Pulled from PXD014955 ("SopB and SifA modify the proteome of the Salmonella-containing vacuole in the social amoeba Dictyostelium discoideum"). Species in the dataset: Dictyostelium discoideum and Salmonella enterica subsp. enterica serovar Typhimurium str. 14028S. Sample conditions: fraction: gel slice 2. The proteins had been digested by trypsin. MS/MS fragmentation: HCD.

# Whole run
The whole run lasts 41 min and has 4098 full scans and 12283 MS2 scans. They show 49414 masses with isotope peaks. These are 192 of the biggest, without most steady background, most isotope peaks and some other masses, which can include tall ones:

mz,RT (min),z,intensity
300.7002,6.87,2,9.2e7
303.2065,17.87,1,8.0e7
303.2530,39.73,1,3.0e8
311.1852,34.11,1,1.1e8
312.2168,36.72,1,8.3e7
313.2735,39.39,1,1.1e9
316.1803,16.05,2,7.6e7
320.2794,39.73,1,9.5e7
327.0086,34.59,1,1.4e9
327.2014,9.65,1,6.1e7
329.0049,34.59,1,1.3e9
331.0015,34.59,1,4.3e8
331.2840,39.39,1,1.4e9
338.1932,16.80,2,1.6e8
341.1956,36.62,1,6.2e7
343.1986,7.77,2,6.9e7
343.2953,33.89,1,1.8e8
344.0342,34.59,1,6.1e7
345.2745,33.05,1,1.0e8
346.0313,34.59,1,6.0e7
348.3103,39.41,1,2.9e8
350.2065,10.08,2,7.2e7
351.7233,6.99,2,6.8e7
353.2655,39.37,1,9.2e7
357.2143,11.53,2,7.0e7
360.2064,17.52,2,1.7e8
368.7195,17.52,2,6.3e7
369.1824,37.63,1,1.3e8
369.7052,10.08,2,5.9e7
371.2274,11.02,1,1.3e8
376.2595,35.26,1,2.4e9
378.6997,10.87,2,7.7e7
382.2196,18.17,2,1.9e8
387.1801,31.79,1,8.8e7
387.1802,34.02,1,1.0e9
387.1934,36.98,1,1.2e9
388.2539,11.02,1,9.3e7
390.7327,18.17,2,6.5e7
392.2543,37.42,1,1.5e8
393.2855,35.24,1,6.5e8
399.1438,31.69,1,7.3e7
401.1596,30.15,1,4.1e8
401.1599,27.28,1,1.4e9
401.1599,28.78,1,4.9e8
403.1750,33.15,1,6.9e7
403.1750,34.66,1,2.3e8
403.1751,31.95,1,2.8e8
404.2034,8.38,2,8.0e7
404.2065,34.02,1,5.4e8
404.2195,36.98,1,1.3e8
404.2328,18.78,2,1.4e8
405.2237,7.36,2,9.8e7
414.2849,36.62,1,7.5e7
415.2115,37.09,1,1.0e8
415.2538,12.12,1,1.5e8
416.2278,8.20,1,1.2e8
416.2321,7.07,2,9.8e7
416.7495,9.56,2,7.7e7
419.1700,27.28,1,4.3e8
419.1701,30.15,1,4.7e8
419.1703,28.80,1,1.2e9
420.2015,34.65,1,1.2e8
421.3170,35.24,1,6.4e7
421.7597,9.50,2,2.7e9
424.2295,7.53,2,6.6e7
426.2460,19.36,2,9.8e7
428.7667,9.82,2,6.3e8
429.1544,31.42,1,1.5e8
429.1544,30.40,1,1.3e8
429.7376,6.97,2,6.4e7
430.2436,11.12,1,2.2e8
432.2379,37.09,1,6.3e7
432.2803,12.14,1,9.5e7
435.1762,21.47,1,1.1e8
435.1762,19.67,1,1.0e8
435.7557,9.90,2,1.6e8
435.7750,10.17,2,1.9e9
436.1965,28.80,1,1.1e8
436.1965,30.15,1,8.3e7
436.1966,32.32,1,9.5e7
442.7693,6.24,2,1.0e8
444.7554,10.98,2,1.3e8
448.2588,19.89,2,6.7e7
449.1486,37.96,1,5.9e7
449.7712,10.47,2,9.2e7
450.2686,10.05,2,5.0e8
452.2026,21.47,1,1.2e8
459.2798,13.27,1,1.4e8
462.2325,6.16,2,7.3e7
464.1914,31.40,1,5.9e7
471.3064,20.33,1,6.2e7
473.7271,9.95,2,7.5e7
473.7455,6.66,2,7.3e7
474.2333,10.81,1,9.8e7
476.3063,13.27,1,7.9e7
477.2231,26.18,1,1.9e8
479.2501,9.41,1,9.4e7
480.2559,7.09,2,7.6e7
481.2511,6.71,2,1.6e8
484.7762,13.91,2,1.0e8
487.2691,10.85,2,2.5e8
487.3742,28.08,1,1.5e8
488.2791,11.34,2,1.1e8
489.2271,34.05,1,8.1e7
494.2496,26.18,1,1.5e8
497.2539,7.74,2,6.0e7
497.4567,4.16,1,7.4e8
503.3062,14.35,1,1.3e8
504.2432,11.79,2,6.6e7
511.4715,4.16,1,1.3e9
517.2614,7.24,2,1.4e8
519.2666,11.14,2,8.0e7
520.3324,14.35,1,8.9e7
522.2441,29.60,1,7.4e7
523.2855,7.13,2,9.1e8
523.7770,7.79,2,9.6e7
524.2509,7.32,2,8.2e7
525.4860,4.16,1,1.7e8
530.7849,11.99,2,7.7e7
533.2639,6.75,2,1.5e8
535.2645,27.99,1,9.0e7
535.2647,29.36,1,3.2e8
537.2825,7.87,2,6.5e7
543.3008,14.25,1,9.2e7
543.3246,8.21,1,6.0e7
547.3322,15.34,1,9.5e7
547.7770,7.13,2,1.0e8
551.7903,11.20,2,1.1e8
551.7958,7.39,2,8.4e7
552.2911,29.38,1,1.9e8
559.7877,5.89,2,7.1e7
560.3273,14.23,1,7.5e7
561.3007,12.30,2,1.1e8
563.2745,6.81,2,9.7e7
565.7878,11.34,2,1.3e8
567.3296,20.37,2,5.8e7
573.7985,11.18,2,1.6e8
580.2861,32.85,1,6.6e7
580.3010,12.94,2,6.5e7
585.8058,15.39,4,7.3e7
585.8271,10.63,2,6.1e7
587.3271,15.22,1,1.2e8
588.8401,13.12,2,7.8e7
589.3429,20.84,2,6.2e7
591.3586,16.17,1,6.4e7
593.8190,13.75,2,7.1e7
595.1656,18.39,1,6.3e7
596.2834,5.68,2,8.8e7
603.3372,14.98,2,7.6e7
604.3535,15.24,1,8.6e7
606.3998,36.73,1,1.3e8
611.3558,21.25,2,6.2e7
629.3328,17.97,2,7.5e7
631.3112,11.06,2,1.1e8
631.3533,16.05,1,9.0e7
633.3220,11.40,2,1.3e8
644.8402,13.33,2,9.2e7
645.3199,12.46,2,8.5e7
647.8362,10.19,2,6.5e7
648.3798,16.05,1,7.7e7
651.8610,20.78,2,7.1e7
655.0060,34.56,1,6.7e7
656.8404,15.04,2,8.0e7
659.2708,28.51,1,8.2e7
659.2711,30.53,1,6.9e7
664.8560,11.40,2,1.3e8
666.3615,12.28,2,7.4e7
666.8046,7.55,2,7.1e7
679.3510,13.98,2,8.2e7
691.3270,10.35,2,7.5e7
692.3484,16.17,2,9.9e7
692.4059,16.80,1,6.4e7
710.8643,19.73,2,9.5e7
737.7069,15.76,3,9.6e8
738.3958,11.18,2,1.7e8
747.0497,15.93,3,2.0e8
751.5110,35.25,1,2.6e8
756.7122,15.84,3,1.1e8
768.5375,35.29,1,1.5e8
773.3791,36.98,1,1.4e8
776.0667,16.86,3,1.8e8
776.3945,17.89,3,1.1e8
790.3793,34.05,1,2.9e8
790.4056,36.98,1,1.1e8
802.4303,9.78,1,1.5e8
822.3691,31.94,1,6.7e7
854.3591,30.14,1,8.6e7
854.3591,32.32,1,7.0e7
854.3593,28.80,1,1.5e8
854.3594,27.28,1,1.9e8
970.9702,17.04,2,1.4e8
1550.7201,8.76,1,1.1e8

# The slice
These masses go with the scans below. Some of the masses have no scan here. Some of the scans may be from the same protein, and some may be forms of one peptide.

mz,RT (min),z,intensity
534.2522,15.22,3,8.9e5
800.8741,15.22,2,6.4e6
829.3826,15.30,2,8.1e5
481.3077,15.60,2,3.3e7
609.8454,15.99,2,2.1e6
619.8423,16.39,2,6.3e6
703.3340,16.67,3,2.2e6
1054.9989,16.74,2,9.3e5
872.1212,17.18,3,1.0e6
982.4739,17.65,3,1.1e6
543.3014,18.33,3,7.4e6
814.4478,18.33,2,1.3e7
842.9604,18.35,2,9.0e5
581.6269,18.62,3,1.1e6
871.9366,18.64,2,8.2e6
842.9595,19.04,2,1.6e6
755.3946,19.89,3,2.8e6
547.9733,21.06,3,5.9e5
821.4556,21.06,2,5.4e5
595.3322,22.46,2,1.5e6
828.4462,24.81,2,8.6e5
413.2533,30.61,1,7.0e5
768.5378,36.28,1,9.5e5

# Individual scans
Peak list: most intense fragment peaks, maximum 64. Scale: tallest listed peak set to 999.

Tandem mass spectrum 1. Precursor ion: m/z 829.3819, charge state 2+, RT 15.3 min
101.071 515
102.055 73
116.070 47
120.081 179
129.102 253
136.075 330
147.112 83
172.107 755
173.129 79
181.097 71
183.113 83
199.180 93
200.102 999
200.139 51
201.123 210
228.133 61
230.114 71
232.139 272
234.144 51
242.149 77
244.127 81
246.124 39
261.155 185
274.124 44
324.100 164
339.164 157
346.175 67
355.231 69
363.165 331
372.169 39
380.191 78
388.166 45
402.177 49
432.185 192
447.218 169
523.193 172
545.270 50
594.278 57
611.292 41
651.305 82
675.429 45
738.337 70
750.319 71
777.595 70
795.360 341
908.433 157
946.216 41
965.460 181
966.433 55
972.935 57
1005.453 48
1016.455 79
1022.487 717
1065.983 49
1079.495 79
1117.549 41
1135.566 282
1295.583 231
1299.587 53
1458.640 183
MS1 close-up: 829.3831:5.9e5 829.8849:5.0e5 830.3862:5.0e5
Explained peaks:
| m/z | ion |
|---|---|
| 147.112 | y1 +K |
| 261.155 | y2 +N |
| 447.218 | y4 +AD |
| 594.278 | y5 +F |
| 651.305 | y6 +G |
| 738.337 | y7 +S |
| 795.360 | y8 +G |
| 908.433 | y9 +L |
| 965.460 | y10 +G |
| 1022.487 | y11 +G |
| 1135.566 | y12 +L |
| 1295.583 | y13 +C[Carbamidomethyl] |
| 1458.640 | y14 +Y |
| 200.102 | b2 +[Carbamidomethyl]-AA |
| 363.165 | b3 +Y |
| 523.193 | b4 +C[Carbamidomethyl] |
| 750.319 | b7 +LGG |
| 129.102 | y1-H2O |
| 244.127 | y2-NH3 |
| 1005.453 | y11-NH3 |
| 1117.549 | y12-H2O |
| 101.071 | a1 |
| 172.107 | a2 |
| 228.133 | int. LGG |
| 324.100 | int. YC[Carbamidomethyl] |
| 120.081 | imm. F |
| 136.075 | imm. Y |
Sequences that fit:
* [Carbamidomethyl]-AAYC[Carbamidomethyl]LGGLGSGFADNK - 0.75
* anything else - 0.25

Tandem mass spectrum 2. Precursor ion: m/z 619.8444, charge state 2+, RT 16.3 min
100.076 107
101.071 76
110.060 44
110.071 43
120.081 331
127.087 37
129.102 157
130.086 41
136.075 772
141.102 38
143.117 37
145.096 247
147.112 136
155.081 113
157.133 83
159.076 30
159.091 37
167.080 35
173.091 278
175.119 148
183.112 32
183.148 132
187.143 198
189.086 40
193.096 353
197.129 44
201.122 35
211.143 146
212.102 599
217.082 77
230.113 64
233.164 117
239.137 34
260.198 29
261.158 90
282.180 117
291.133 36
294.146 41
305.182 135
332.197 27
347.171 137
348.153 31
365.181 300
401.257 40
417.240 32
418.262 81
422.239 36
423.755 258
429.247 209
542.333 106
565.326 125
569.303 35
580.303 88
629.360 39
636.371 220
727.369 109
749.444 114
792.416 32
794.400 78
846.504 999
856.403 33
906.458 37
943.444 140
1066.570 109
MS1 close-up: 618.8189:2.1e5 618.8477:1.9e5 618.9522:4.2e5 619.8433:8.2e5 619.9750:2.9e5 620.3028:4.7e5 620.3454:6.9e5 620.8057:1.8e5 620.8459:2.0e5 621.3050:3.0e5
Explained peaks:
| m/z | ion |
|---|---|
| 147.112 | y1 +K |
| 305.182 | y3 +SA |
| 418.262 | y4 +I |
| 565.326 | y5 +F |
| 636.371 | y6 +A |
| 749.444 | y7 +L |
| 846.504 | y8 +P |
| 423.755 | y8^2 |
| 1066.570 | y10 +GY |
| 173.091 | b2 +AT |
| 230.113 | b3 +G |
| 129.102 | y1-H2O |
| 130.086 | y1-NH3 |
| 201.122 | y2-NH3 |
| 155.081 | b2-H2O |
| 212.102 | b3-H2O |
| 145.096 | a2 |
| 159.076 | int. TG |
| 183.148 | int. PL-CO |
| 211.143 | int. PL |
| 233.164 | int. FI-CO |
| 261.158 | int. FI |
| 282.180 | int. PLA |
| 332.197 | int. LAF |
| 429.247 | int. PLAF |
| 542.333 | int. PLAFI |
| 629.360 | int. PLAFIS |
| 120.081 | imm. F |
| 136.075 | imm. Y |
Sequences that fit:
* ATGYPLAFISAK - 0.99

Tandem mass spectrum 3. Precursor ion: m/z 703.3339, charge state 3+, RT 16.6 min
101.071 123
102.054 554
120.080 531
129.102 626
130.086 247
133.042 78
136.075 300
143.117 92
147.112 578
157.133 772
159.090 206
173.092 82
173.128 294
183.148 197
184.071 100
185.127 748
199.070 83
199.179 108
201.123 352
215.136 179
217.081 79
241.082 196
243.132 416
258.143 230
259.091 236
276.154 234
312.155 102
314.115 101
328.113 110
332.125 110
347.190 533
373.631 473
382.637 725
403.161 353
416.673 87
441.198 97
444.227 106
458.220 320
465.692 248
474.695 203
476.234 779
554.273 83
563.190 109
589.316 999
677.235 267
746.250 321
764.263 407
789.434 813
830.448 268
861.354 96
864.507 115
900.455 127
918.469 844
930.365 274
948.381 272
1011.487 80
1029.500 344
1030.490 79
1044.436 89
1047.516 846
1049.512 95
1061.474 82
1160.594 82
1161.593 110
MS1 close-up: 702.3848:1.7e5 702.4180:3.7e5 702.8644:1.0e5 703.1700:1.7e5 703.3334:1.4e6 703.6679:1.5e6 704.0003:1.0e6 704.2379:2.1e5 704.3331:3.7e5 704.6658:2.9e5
Explained peaks:
| m/z | ion |
|---|---|
| 147.112 | y1 +K |
| 276.154 | y2 +E |
| 347.190 | y3 +A |
| 476.234 | y4 +E |
| 589.316 | y5 +I |
| 789.434 | y7 +SL |
| 918.469 | y8 +E |
| 1047.516 | y9 +E |
| 1160.594 | y10 +L |
| 185.127 | b2 +IA |
| 861.354 | b8 |
| 948.381 | b9 +S |
| 1061.474 | b10 +L |
| 129.102 | y1-H2O |
| 130.086 | y1-NH3 |
| 258.143 | y2-H2O |
| 458.220 | y4-H2O |
| 900.455 | y8-H2O |
| 1029.500 | y9-H2O |
| 1030.490 | y9-NH3 |
| 930.365 | b9-H2O |
| 1044.436 | b10-NH3 |
| 157.133 | a2 |
| 173.128 | int. SL-CO |
| 199.070 | int. ES-H2O |
| 201.123 | int. SL |
| 215.136 | int. LE-CO |
| 217.081 | int. ES |
| 241.082 | int. EE-H2O |
| 243.132 | int. LE |
| 259.091 | int. EE |
| 314.115 | int. PSM[Oxidation]-H2O |
| 332.125 | int. PSM[Oxidation] |
| 403.161 | int. APSM[Oxidation] |
| 563.190 | int. PSM[Oxidation]AC[Carbamidomethyl] |
| 677.235 | int. PSM[Oxidation]AC[Carbamidomethyl]N |
| 102.054 | imm. E |
| 133.042 | imm. C(cam) |
| 1161.593 | y10+i |
Sequences that fit:
* IAPSM[Oxidation]AC[Carbamidomethyl]NSLEESLIEAEK - 0.99

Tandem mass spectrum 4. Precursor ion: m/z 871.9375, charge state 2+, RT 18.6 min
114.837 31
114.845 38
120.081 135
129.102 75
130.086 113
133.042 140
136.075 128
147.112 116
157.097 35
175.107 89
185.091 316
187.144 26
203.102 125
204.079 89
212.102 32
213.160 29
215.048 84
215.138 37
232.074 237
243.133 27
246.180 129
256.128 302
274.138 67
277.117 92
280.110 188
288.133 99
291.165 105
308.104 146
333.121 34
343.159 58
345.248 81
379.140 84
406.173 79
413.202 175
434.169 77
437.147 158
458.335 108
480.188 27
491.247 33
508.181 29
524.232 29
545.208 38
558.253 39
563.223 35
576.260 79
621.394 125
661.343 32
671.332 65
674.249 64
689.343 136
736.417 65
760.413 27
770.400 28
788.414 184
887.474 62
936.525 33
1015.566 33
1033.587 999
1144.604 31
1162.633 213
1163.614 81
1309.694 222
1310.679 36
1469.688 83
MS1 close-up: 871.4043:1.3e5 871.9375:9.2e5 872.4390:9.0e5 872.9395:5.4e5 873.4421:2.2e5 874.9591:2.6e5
Explained peaks:
| m/z | ion |
|---|---|
| 147.112 | y1 +K |
| 246.180 | y2 +V |
| 345.248 | y3 +V |
| 458.335 | y4 +L |
| 621.394 | y5 +Y |
| 736.417 | y6 +D |
| 936.525 | y8 +SL |
| 1033.587 | y9 +P |
| 1162.633 | y10 +E |
| 1309.694 | y11 +F |
| 203.102 | b2 +TT |
| 274.138 | b3 +A |
| 434.169 | b4 +C[Carbamidomethyl] |
| 129.102 | y1-H2O |
| 130.086 | y1-NH3 |
| 1015.566 | y9-H2O |
| 185.091 | b2-H2O |
| 256.128 | b3-H2O |
| 563.223 | b5-H2O |
| 175.107 | a2 |
| 406.173 | a4 |
| 204.079 | int. AC[Carbamidomethyl]-CO |
| 213.160 | int. LV |
| 232.074 | int. AC[Carbamidomethyl] |
| 277.117 | int. FE |
| 280.110 | int. C[Carbamidomethyl]F-CO |
| 308.104 | int. C[Carbamidomethyl]F |
| 333.121 | int. TAC[Carbamidomethyl] |
| 379.140 | int. AC[Carbamidomethyl]F |
| 413.202 | int. PSLD |
| 437.147 | int. C[Carbamidomethyl]FE |
| 480.188 | int. TAC[Carbamidomethyl]F |
| 491.247 | int. DYLV |
| 508.181 | int. AC[Carbamidomethyl]FE |
| 576.260 | int. PSLDY |
| 689.343 | int. PSLDYL |
| 120.081 | imm. F |
| 133.042 | imm. C(cam) |
| 136.075 | imm. Y |
Sequences that fit:
* TTAC[Carbamidomethyl]FEPSLDYLVVK - 0.99

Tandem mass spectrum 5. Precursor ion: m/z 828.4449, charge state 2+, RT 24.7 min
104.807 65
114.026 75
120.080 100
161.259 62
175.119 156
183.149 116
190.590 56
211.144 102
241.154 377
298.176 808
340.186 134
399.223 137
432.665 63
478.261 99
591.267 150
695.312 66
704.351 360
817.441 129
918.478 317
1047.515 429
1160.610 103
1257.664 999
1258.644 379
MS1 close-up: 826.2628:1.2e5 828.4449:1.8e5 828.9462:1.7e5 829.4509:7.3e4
Explained peaks:
| m/z | ion |
|---|---|
| 175.119 | y1 +R |
| 591.267 | y5 |
| 704.351 | y6 +I |
| 817.441 | y7 +I |
| 918.478 | y8 +T |
| 1047.515 | y9 +E |
| 1160.610 | y10 +I |
| 1257.664 | y11 +P |
| 241.154 | b2 +[Formyl]-VL |
| 298.176 | b3 +G |
| 399.223 | b4 +T |
| 478.261 | b5-H2O |
| 183.149 | int. PI-CO |
| 211.144 | int. PI |
| 340.186 | int. PIE |
Sequences that fit:
* [Formyl]-VLGTPIETIIATEDR - 0.85
* anything else - 0.15

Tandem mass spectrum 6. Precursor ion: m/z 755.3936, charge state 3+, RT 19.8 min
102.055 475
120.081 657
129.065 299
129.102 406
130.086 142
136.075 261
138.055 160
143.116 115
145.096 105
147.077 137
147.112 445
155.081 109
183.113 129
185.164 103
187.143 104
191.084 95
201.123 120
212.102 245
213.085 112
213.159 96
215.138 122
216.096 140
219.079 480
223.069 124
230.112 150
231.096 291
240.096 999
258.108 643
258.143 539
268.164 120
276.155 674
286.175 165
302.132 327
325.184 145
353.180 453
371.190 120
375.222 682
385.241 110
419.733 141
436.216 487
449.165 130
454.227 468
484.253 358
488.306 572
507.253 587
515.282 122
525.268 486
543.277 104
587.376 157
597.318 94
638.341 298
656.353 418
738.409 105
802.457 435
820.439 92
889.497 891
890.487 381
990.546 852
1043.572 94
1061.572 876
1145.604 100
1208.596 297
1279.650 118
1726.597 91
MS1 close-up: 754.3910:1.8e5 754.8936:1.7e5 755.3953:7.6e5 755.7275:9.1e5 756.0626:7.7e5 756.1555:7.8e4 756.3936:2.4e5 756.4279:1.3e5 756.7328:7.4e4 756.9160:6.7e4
Explained peaks:
| m/z | ion |
|---|---|
| 147.112 | y1 +K |
| 276.155 | y2 +E |
| 375.222 | y3 +V |
| 488.306 | y4 +L |
| 587.376 | y5 +V |
| 802.457 | y7 +SQ |
| 889.497 | y8 +S |
| 990.546 | y9 +T |
| 1061.572 | y10 +A |
| 1208.596 | y11 +M[Oxidation] |
| 1279.650 | y12 +A |
| 258.108 | b2 +EQ |
| 371.190 | b3 +L |
| 543.277 | b5 +TA |
| 656.353 | b6 +L |
| 129.102 | y1-H2O |
| 130.086 | y1-NH3 |
| 258.143 | y2-H2O |
| 1043.572 | y10-H2O |
| 240.096 | b2-H2O |
| 353.180 | b3-H2O |
| 454.227 | b4-H2O |
| 525.268 | b5-H2O |
| 638.341 | b6-H2O |
| 738.409 | b7-NH3 |
| 102.055 | a1 |
| 230.112 | a2 |
| 515.282 | a5 |
| 183.113 | int. VT-H2O |
| 185.164 | int. LV-CO |
| 187.143 | int. LT-CO |
| 191.084 | int. AM[Oxidation]-CO |
| 201.123 | int. VT |
| 213.085 | int. TE-H2O |
| 213.159 | int. LV |
| 215.138 | int. LT |
| 216.096 | int. SQ |
| 219.079 | int. AM[Oxidation] |
| 231.096 | int. TE |
| 268.164 | int. LTA-H2O |
| 286.175 | int. LTA |
| 302.132 | int. TEA |
| 385.241 | int. TALV |
| 449.165 | int. TEAM[Oxidation] |
Sequences that fit:
* EQLTALVTEAM[Oxidation]ATSSQVLVEK - 0.99

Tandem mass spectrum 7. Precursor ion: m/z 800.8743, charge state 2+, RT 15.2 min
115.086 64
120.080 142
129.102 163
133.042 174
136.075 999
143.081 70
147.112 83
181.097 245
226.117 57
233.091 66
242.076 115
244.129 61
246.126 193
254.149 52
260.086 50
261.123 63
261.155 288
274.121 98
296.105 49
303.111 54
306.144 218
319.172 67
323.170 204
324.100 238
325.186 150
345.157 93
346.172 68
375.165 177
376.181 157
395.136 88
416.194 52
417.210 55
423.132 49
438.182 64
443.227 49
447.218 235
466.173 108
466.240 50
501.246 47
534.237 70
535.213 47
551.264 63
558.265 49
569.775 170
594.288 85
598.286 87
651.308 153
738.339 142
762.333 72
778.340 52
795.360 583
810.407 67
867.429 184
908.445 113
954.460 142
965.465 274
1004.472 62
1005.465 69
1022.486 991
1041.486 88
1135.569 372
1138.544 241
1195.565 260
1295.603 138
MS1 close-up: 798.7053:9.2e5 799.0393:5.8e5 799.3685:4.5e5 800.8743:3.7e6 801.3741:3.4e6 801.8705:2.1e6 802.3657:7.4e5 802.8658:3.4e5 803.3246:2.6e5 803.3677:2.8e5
Explained peaks:
| m/z | ion |
|---|---|
| 147.112 | y1 +K |
| 261.155 | y2 +N |
| 376.181 | y3 +D |
| 447.218 | y4 +A |
| 594.288 | y5 +F |
| 651.308 | y6 +G |
| 738.339 | y7 +S |
| 795.360 | y8 +G |
| 908.445 | y9 +L |
| 965.465 | y10 +G |
| 1022.486 | y11 +G |
| 1135.569 | y12 +L |
| 1295.603 | y13 +C[Carbamidomethyl] |
| 143.081 | b2 +AA |
| 306.144 | b3 +Y |
| 466.173 | b4 +C[Carbamidomethyl] |
| 129.102 | y1-H2O |
| 244.129 | y2-NH3 |
| 778.340 | y8-NH3 |
| 1004.472 | y11-H2O |
| 1005.465 | y11-NH3 |
| 115.086 | a2 |
| 438.182 | a4 |
| 246.126 | int. C[Carbamidomethyl]L-CO |
| 274.121 | int. C[Carbamidomethyl]L |
| 296.105 | int. YC[Carbamidomethyl]-CO |
| 324.100 | int. YC[Carbamidomethyl] |
| 395.136 | int. AYC[Carbamidomethyl] |
| 120.080 | imm. F |
| 133.042 | imm. C(cam) |
| 136.075 | imm. Y |
Sequences that fit:
* AAYC[Carbamidomethyl]LGGLGSGFADNK - 0.99
Likely co-fragmented peptide: DSGFGPSSGGSSLFGSR/2 at m/z 801.36, with b3 260.086, y3 319.172, y4 466.240, y8 810.407, y9 867.429, y10 954.460, y11 1041.486, y12 1138.544, y13 1195.565

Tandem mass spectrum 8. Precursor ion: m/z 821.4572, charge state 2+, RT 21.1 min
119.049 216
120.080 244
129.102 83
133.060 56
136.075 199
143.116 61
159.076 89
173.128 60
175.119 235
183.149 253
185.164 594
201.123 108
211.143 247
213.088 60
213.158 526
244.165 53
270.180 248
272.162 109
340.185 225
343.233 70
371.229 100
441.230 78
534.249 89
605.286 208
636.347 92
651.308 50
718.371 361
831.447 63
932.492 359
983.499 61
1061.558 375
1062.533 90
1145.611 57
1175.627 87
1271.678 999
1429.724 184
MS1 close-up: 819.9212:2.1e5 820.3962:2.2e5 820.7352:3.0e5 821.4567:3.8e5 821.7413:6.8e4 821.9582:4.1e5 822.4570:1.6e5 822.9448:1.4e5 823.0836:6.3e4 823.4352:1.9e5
Explained peaks:
| m/z | ion |
|---|---|
| 175.119 | y1 +R |
| 534.249 | y4 +TE[Methyl]D |
| 605.286 | y5 +A |
| 718.371 | y6 +I |
| 831.447 | y7 +I |
| 932.492 | y8 +T |
| 1061.558 | y9 +E |
| 1271.678 | y11 +PI |
| 636.347 | y11^2 |
| 213.158 | b2 +VL |
| 270.180 | b3 +G |
| 371.229 | b4 +T |
| 185.164 | a2 |
| 343.233 | a4 |
| 159.076 | int. GT |
| 183.149 | int. PI-CO |
| 211.143 | int. PI |
| 340.185 | int. PIE |
| 441.230 | int. TPIE |
Sequences that fit:
* VLGTPIETIIATE[Methyl]DR - 0.85
* anything else - 0.15

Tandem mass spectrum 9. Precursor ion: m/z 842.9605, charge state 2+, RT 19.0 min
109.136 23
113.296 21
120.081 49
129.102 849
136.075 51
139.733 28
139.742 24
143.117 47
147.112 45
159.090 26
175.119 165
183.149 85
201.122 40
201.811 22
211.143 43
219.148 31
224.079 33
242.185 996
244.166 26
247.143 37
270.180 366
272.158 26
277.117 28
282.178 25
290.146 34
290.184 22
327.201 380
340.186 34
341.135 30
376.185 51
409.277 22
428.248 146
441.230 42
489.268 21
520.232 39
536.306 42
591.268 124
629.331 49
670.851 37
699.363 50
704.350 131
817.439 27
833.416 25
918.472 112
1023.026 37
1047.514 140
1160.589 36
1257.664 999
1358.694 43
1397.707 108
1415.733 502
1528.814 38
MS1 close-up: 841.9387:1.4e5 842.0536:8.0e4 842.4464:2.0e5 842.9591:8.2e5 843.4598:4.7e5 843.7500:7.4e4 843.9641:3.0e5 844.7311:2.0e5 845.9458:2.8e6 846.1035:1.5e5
Against scan 5, this peptide measures about 29.03 Da heavier. Shared peaks include that scan's y1, y5, y6, y7, y8, y9 and y11. Moved by the same mass: scan 5's b2 to 270.180, b3 to 327.201, b4 to 428.248.
Explained peaks:
| m/z | ion |
|---|---|
| 175.119 | y1 +R |
| 290.146 | y2 +D |
| 520.232 | y4 +TE |
| 591.268 | y5 +A |
| 704.350 | y6 +I |
| 817.439 | y7 +I |
| 918.472 | y8 +T |
| 1047.514 | y9 +E |
| 1257.664 | y11 +PI |
| 629.331 | y11^2 |
| 1358.694 | y12 +T |
| 1415.733 | y13 +G |
| 1528.814 | y14 +L |
| 270.180 | b2 +[Carbamidomethyl]-VL |
| 327.201 | b3 +G |
| 428.248 | b4 +T |
| 670.851 | y12-H2O^2 |
| 1397.707 | y13-H2O |
| 699.363 | y13-H2O^2 |
| 129.102 | a1 |
| 242.185 | a2 |
| 183.149 | int. PI-CO |
| 211.143 | int. PI |
| 272.158 | int. LGT |
| 340.186 | int. PIE |
| 441.230 | int. TPIE |
Sequences that fit:
* [Carbamidomethyl]-VLGTPIETIIATEDR - 0.80
* anything else - 0.20

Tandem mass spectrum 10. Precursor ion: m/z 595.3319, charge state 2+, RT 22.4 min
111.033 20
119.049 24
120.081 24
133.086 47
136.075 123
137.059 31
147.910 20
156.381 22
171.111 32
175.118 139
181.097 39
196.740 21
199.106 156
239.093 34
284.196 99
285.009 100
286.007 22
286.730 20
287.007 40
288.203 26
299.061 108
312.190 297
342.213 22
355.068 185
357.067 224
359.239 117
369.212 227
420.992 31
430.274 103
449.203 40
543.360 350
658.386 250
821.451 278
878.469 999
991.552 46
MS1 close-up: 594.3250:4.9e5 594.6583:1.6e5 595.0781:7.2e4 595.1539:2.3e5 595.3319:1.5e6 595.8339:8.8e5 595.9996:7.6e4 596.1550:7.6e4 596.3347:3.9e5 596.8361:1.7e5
Explained peaks:
| m/z | ion |
|---|---|
| 175.118 | y1 +R |
| 288.203 | y2 +L |
| 359.239 | y3 +A |
| 430.274 | y4 +A |
| 543.360 | y5 +L |
| 658.386 | y6 +D |
| 821.451 | y7 +Y |
| 878.469 | y8 +G |
| 991.552 | y9 +L |
| 199.106 | b2 +[Formyl]-VA |
| 312.190 | b3 +L |
| 369.212 | b4 +G |
| 342.213 | y3-NH3 |
| 181.097 | b2-H2O |
| 171.111 | a2 |
| 284.196 | a3 |
| 449.203 | int. LGYD |
| 136.075 | imm. Y |
Sequences that fit:
* [Formyl]-VALGYDLAALR - 0.90

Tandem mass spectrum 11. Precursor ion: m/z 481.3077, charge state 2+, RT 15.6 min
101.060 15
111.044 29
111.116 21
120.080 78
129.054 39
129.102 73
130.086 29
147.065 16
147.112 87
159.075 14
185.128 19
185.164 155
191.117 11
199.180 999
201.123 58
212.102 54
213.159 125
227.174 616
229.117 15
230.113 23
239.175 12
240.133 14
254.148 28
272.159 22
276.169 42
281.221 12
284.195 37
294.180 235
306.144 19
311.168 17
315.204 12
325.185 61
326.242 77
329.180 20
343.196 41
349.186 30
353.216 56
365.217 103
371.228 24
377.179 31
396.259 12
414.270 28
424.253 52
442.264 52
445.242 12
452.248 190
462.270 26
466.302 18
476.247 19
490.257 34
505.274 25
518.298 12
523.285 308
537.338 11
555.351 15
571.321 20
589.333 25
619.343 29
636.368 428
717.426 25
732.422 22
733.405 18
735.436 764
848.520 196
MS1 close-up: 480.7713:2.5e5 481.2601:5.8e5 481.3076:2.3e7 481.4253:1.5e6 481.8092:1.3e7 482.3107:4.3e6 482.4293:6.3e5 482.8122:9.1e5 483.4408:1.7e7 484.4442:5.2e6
Explained peaks:
| m/z | ion |
|---|---|
| 147.112 | y1 +K |
| 294.180 | y2 +F |
| 365.217 | y3 +A |
| 452.248 | y4 +S |
| 523.285 | y5 +A |
| 636.368 | y6 +L |
| 735.436 | y7 +V |
| 848.520 | y8 +L |
| 227.174 | b2 +IL |
| 326.242 | b3 +V |
| 129.102 | y1-H2O |
| 130.086 | y1-NH3 |
| 276.169 | y2-H2O |
| 505.274 | y5-H2O |
| 619.343 | y6-NH3 |
| 717.426 | y7-H2O |
| 199.180 | a2 |
| 159.075 | int. AS |
| 185.128 | int. LA |
| 185.164 | int. LV-CO |
| 212.102 | int. ASA-H2O |
| 213.159 | int. LV |
| 230.113 | int. ASA |
| 254.148 | int. LAS-H2O |
| 272.159 | int. LAS |
| 284.195 | int. VLA |
| 306.144 | int. SAF |
| 343.196 | int. LASA |
| 371.228 | int. VLAS |
| 377.179 | int. ASAF |
| 120.080 | imm. F |
Sequences that fit:
* ILVLASAFK - 0.99

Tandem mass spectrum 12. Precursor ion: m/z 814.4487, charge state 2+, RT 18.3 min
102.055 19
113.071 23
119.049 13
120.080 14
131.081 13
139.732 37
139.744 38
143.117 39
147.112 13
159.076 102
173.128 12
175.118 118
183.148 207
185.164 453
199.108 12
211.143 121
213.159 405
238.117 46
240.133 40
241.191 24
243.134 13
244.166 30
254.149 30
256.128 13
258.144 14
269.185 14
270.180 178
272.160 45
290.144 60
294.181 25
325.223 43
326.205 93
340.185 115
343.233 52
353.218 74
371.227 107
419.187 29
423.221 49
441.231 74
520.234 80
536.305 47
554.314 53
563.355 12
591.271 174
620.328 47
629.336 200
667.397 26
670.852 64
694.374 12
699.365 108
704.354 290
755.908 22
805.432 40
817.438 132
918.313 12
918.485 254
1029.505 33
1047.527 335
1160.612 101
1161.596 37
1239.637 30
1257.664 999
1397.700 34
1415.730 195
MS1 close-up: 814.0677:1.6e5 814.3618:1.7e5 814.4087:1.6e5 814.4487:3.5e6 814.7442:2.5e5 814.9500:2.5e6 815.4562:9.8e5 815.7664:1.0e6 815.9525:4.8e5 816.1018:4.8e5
Compared with scan 8, this peptide measures about 14.02 Da lighter. Recurring here: that scan's b2, b3, b4 and y1. Moved by the same mass: scan 8's y4 to 520.234, y5 to 591.271, y6 to 704.354, y7 to 817.438, y8 to 918.485.
Explained peaks:
| m/z | ion |
|---|---|
| 175.118 | y1 +R |
| 290.144 | y2 +D |
| 419.187 | y3 +E |
| 520.234 | y4 +T |
| 591.271 | y5 +A |
| 704.354 | y6 +I |
| 817.438 | y7 +I |
| 918.485 | y8 +T |
| 1047.527 | y9 +E |
| 1160.612 | y10 +I |
| 1257.664 | y11 +P |
| 629.336 | y11^2 |
| 1415.730 | y13 +GT |
| 213.159 | b2 +VL |
| 270.180 | b3 +G |
| 371.227 | b4 +T |
| 620.328 | y11-H2O^2 |
| 670.852 | y12-H2O^2 |
| 699.365 | y13-H2O^2 |
| 755.908 | y14-H2O^2 |
| 353.218 | b4-H2O |
| 563.355 | b6-H2O |
| 185.164 | a2 |
| 343.233 | a4 |
| 805.432 | precursor-H2O^2 |
| 131.081 | int. GT-CO |
| 159.076 | int. GT |
| 183.148 | int. PI-CO |
| 199.108 | int. TP |
| 211.143 | int. PI |
| 238.117 | int. GTP-H2O |
| 243.134 | int. IE |
| 254.149 | int. LGT-H2O |
| 256.128 | int. GTP |
| 272.160 | int. LGT |
| 340.185 | int. PIE |
| 441.231 | int. TPIE |
| 554.314 | int. PIETI |
| 667.397 | int. PIETII |
| 102.055 | imm. E |
Sequences that fit:
* VLGTPIETIIATEDR - 0.99

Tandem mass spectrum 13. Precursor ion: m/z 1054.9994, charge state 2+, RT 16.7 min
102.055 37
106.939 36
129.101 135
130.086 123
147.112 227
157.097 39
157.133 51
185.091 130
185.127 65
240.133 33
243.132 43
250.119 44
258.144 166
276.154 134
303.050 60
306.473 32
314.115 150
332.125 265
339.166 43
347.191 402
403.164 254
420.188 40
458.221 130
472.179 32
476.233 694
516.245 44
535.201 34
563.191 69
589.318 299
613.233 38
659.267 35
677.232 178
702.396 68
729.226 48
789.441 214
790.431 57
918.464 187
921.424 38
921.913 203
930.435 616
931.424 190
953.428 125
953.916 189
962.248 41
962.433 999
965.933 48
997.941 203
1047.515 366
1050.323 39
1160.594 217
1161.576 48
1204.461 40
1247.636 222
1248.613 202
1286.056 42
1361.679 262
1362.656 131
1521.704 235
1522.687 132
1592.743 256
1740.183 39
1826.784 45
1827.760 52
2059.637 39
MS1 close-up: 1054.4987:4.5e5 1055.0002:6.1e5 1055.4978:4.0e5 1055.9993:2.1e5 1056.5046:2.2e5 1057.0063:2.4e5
Explained peaks:
| m/z | ion |
|---|---|
| 147.112 | y1 +K |
| 276.154 | y2 +E |
| 347.191 | y3 +A |
| 476.233 | y4 +E |
| 589.318 | y5 +I |
| 702.396 | y6 +L |
| 789.441 | y7 +S |
| 918.464 | y8 +E |
| 1047.515 | y9 +E |
| 1160.594 | y10 +L |
| 1247.636 | y11 +S |
| 1361.679 | y12 +N |
| 1521.704 | y13 +C[Carbamidomethyl] |
| 1592.743 | y14 +A |
| 1826.784 | y16 +SM[Oxidation] |
| 962.433 | y17^2 +P |
| 997.941 | y18^2 +A |
| 185.127 | b2 +IA |
| 516.245 | b5 +PSM[Oxidation] |
| 129.101 | y1-H2O |
| 130.086 | y1-NH3 |
| 258.144 | y2-H2O |
| 458.221 | y4-H2O |
| 930.435 | y17-CH4SO^2 |
| 953.428 | y17-H2O^2 |
| 953.916 | y17-NH3^2 |
| 157.133 | a2 |
| 157.097 | int. PS-CO |
| 185.091 | int. PS |
| 243.132 | int. LE |
| 314.115 | int. PSM[Oxidation]-H2O |
| 332.125 | int. PSM[Oxidation] |
| 403.164 | int. APSM[Oxidation] |
| 563.191 | int. PSM[Oxidation]AC[Carbamidomethyl] |
| 677.232 | int. PSM[Oxidation]AC[Carbamidomethyl]N |
| 102.055 | imm. E |
Sequences that fit:
* IAPSM[Oxidation]AC[Carbamidomethyl]NSLEESLIEAEK via the M+1 peak - 0.99

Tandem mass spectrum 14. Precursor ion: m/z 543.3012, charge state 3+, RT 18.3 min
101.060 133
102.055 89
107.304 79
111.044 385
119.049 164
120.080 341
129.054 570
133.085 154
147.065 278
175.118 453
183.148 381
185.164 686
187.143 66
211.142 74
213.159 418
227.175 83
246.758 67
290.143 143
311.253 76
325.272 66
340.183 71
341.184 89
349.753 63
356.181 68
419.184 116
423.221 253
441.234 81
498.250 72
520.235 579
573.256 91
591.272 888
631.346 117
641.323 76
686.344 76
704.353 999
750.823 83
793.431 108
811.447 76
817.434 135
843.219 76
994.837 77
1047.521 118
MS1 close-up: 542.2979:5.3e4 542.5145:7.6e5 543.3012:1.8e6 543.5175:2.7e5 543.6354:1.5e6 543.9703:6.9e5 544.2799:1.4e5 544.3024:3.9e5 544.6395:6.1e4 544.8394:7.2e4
Same neutral mass as scan 12, at another charge and at about the same time. Recurring here: scan 12's y1, y2, y3, y4, y5, y6, y7 and y9.
Explained peaks:
| m/z | ion |
|---|---|
| 175.118 | y1 +R |
| 290.143 | y2 +D |
| 419.184 | y3 +E |
| 520.235 | y4 +T |
| 591.272 | y5 +A |
| 704.353 | y6 +I |
| 817.434 | y7 +I |
| 1047.521 | y9 +ET |
| 213.159 | b2 +VL |
| 811.447 | b8 |
| 573.256 | y5-H2O |
| 686.344 | y6-H2O |
| 793.431 | b8-H2O |
| 185.164 | a2 |
| 183.148 | int. PI-CO |
| 211.142 | int. PI |
| 227.175 | int. II |
| 340.183 | int. PIE |
| 441.234 | int. TPIE |
| 102.055 | imm. E |
Sequences that fit:
* VLGTPIETIIATEDR - 0.99

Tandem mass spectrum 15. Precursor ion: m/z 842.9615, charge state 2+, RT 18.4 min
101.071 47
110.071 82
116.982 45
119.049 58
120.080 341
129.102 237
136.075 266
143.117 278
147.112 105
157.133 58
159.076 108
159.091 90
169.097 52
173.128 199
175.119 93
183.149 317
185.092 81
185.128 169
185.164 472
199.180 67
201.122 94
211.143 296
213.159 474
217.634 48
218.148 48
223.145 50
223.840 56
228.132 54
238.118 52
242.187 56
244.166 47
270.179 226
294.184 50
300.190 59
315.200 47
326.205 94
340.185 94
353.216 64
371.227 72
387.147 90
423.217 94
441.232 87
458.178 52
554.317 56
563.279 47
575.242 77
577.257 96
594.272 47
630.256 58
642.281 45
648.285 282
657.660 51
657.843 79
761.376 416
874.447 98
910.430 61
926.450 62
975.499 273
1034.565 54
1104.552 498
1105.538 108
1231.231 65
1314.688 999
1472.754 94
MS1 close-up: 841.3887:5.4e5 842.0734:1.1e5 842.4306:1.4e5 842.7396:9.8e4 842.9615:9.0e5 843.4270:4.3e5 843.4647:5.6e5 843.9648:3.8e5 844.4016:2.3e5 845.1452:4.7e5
Explained peaks:
| m/z | ion |
|---|---|
| 175.119 | y1 +R |
| 577.257 | y4 +TED[Carbamidomethyl] |
| 648.285 | y5 +A |
| 761.376 | y6 +I |
| 874.447 | y7 +I |
| 975.499 | y8 +T |
| 1104.552 | y9 +E |
| 1314.688 | y11 +PI |
| 657.843 | y11^2 |
| 1472.754 | y13 +GT |
| 213.159 | b2 +VL |
| 270.179 | b3 +G |
| 371.227 | b4 +T |
| 353.216 | b4-H2O |
| 185.164 | a2 |
| 242.187 | a3 |
| 157.133 | int. IA-CO |
| 159.076 | int. GT |
| 183.149 | int. PI-CO |
| 185.128 | int. IA |
| 211.143 | int. PI |
| 340.185 | int. PIE |
| 441.232 | int. TPIE |
| 554.317 | int. PIETI |
Sequences that fit:
* VLGTPIETIIATED[Carbamidomethyl]R - 0.40
* VLGTPIETIIATE[Carbamidomethyl]DR - 0.35
* anything else - 0.25

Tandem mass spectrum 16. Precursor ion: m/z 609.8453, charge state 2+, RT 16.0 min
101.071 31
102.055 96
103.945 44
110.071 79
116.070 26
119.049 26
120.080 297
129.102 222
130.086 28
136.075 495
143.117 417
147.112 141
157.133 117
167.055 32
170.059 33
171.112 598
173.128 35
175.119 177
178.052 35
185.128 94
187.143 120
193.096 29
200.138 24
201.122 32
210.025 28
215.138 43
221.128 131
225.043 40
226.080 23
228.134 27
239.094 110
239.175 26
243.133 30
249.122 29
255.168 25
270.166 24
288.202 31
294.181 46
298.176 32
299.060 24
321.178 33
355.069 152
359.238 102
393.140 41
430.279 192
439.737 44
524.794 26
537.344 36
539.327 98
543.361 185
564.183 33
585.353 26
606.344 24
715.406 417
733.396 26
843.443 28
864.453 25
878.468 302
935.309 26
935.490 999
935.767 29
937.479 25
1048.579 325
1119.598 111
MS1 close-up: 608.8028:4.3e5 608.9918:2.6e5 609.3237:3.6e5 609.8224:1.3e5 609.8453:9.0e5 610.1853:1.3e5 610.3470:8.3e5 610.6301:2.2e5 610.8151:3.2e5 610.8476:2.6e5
Relative to scan 10, this peptide measures about 29.03 Da heavier. Shared peaks include scan 10's y1, y2, y3, y4 and y5.
Explained peaks:
| m/z | ion |
|---|---|
| 175.119 | y1 +R |
| 288.202 | y2 +L |
| 359.238 | y3 +A |
| 430.279 | y4 +A |
| 543.361 | y5 +L |
| 715.406 | y6 +D[Carbamidomethyl] |
| 878.468 | y7 +Y |
| 439.737 | y7^2 |
| 935.490 | y8 +G |
| 1048.579 | y9 +L |
| 524.794 | y9^2 |
| 1119.598 | y10 +A |
| 171.112 | b2 +VA |
| 143.117 | a2 |
| 157.133 | int. AL-CO |
| 185.128 | int. AL |
| 393.140 | int. GYD[Carbamidomethyl] |
| 136.075 | imm. Y |
Sequences that fit:
* VALGYD[Carbamidomethyl]LAALR - 0.90

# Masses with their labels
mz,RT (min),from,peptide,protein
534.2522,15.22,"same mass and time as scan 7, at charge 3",AAYC[Carbamidomethyl]LGGLGSGFADNK,pyr1-3
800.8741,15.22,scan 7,AAYC[Carbamidomethyl]LGGLGSGFADNK,pyr1-3
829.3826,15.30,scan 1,[Carbamidomethyl]-AAYC[Carbamidomethyl]LGGLGSGFADNK (uncertain),"pyr1-3, if the peptide is right"
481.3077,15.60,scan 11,ILVLASAFK,pyr1-3
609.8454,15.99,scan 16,VALGYD[Carbamidomethyl]LAALR,pyr1-3
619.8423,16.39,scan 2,ATGYPLAFISAK,pyr1-3
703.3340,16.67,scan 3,IAPSM[Oxidation]AC[Carbamidomethyl]NSLEESLIEAEK,pyr1-3
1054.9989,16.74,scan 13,IAPSM[Oxidation]AC[Carbamidomethyl]NSLEESLIEAEK via the M+1 peak,pyr1-3
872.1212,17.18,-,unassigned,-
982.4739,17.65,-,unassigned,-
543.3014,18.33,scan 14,VLGTPIETIIATEDR,pyr1-3
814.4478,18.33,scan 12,VLGTPIETIIATEDR,pyr1-3
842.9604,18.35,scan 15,VLGTPIETIIATED[Carbamidomethyl]R (only a guess),"pyr1-3, if the peptide is right"
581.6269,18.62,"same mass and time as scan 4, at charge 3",TTAC[Carbamidomethyl]FEPSLDYLVVK,pyr1-3
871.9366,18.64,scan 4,TTAC[Carbamidomethyl]FEPSLDYLVVK,pyr1-3
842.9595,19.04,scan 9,[Carbamidomethyl]-VLGTPIETIIATEDR (uncertain),"pyr1-3, if the peptide is right"
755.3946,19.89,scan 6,EQLTALVTEAM[Oxidation]ATSSQVLVEK,pyr1-3
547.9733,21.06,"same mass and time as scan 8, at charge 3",VLGTPIETIIATE[Methyl]DR,pyr1-3
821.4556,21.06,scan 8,VLGTPIETIIATE[Methyl]DR,pyr1-3
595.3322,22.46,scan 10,[Formyl]-VALGYDLAALR,pyr1-3
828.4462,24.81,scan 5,[Formyl]-VLGTPIETIIATEDR,pyr1-3
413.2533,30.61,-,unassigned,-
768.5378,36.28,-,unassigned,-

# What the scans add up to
- Scans 2, 3, 4, 5, 6, 7, 8, 10, 11, 12, 13, 14 and 16: 8 peptides of Multifunctional protein pyr1-3 (pyr1-3, P20054). These scans cover residues 512-526, 540-558, 567-603, 708-730, 737-751 and 823-831 of its 2225 residues. Scans 1, 9 and 15 may belong here too.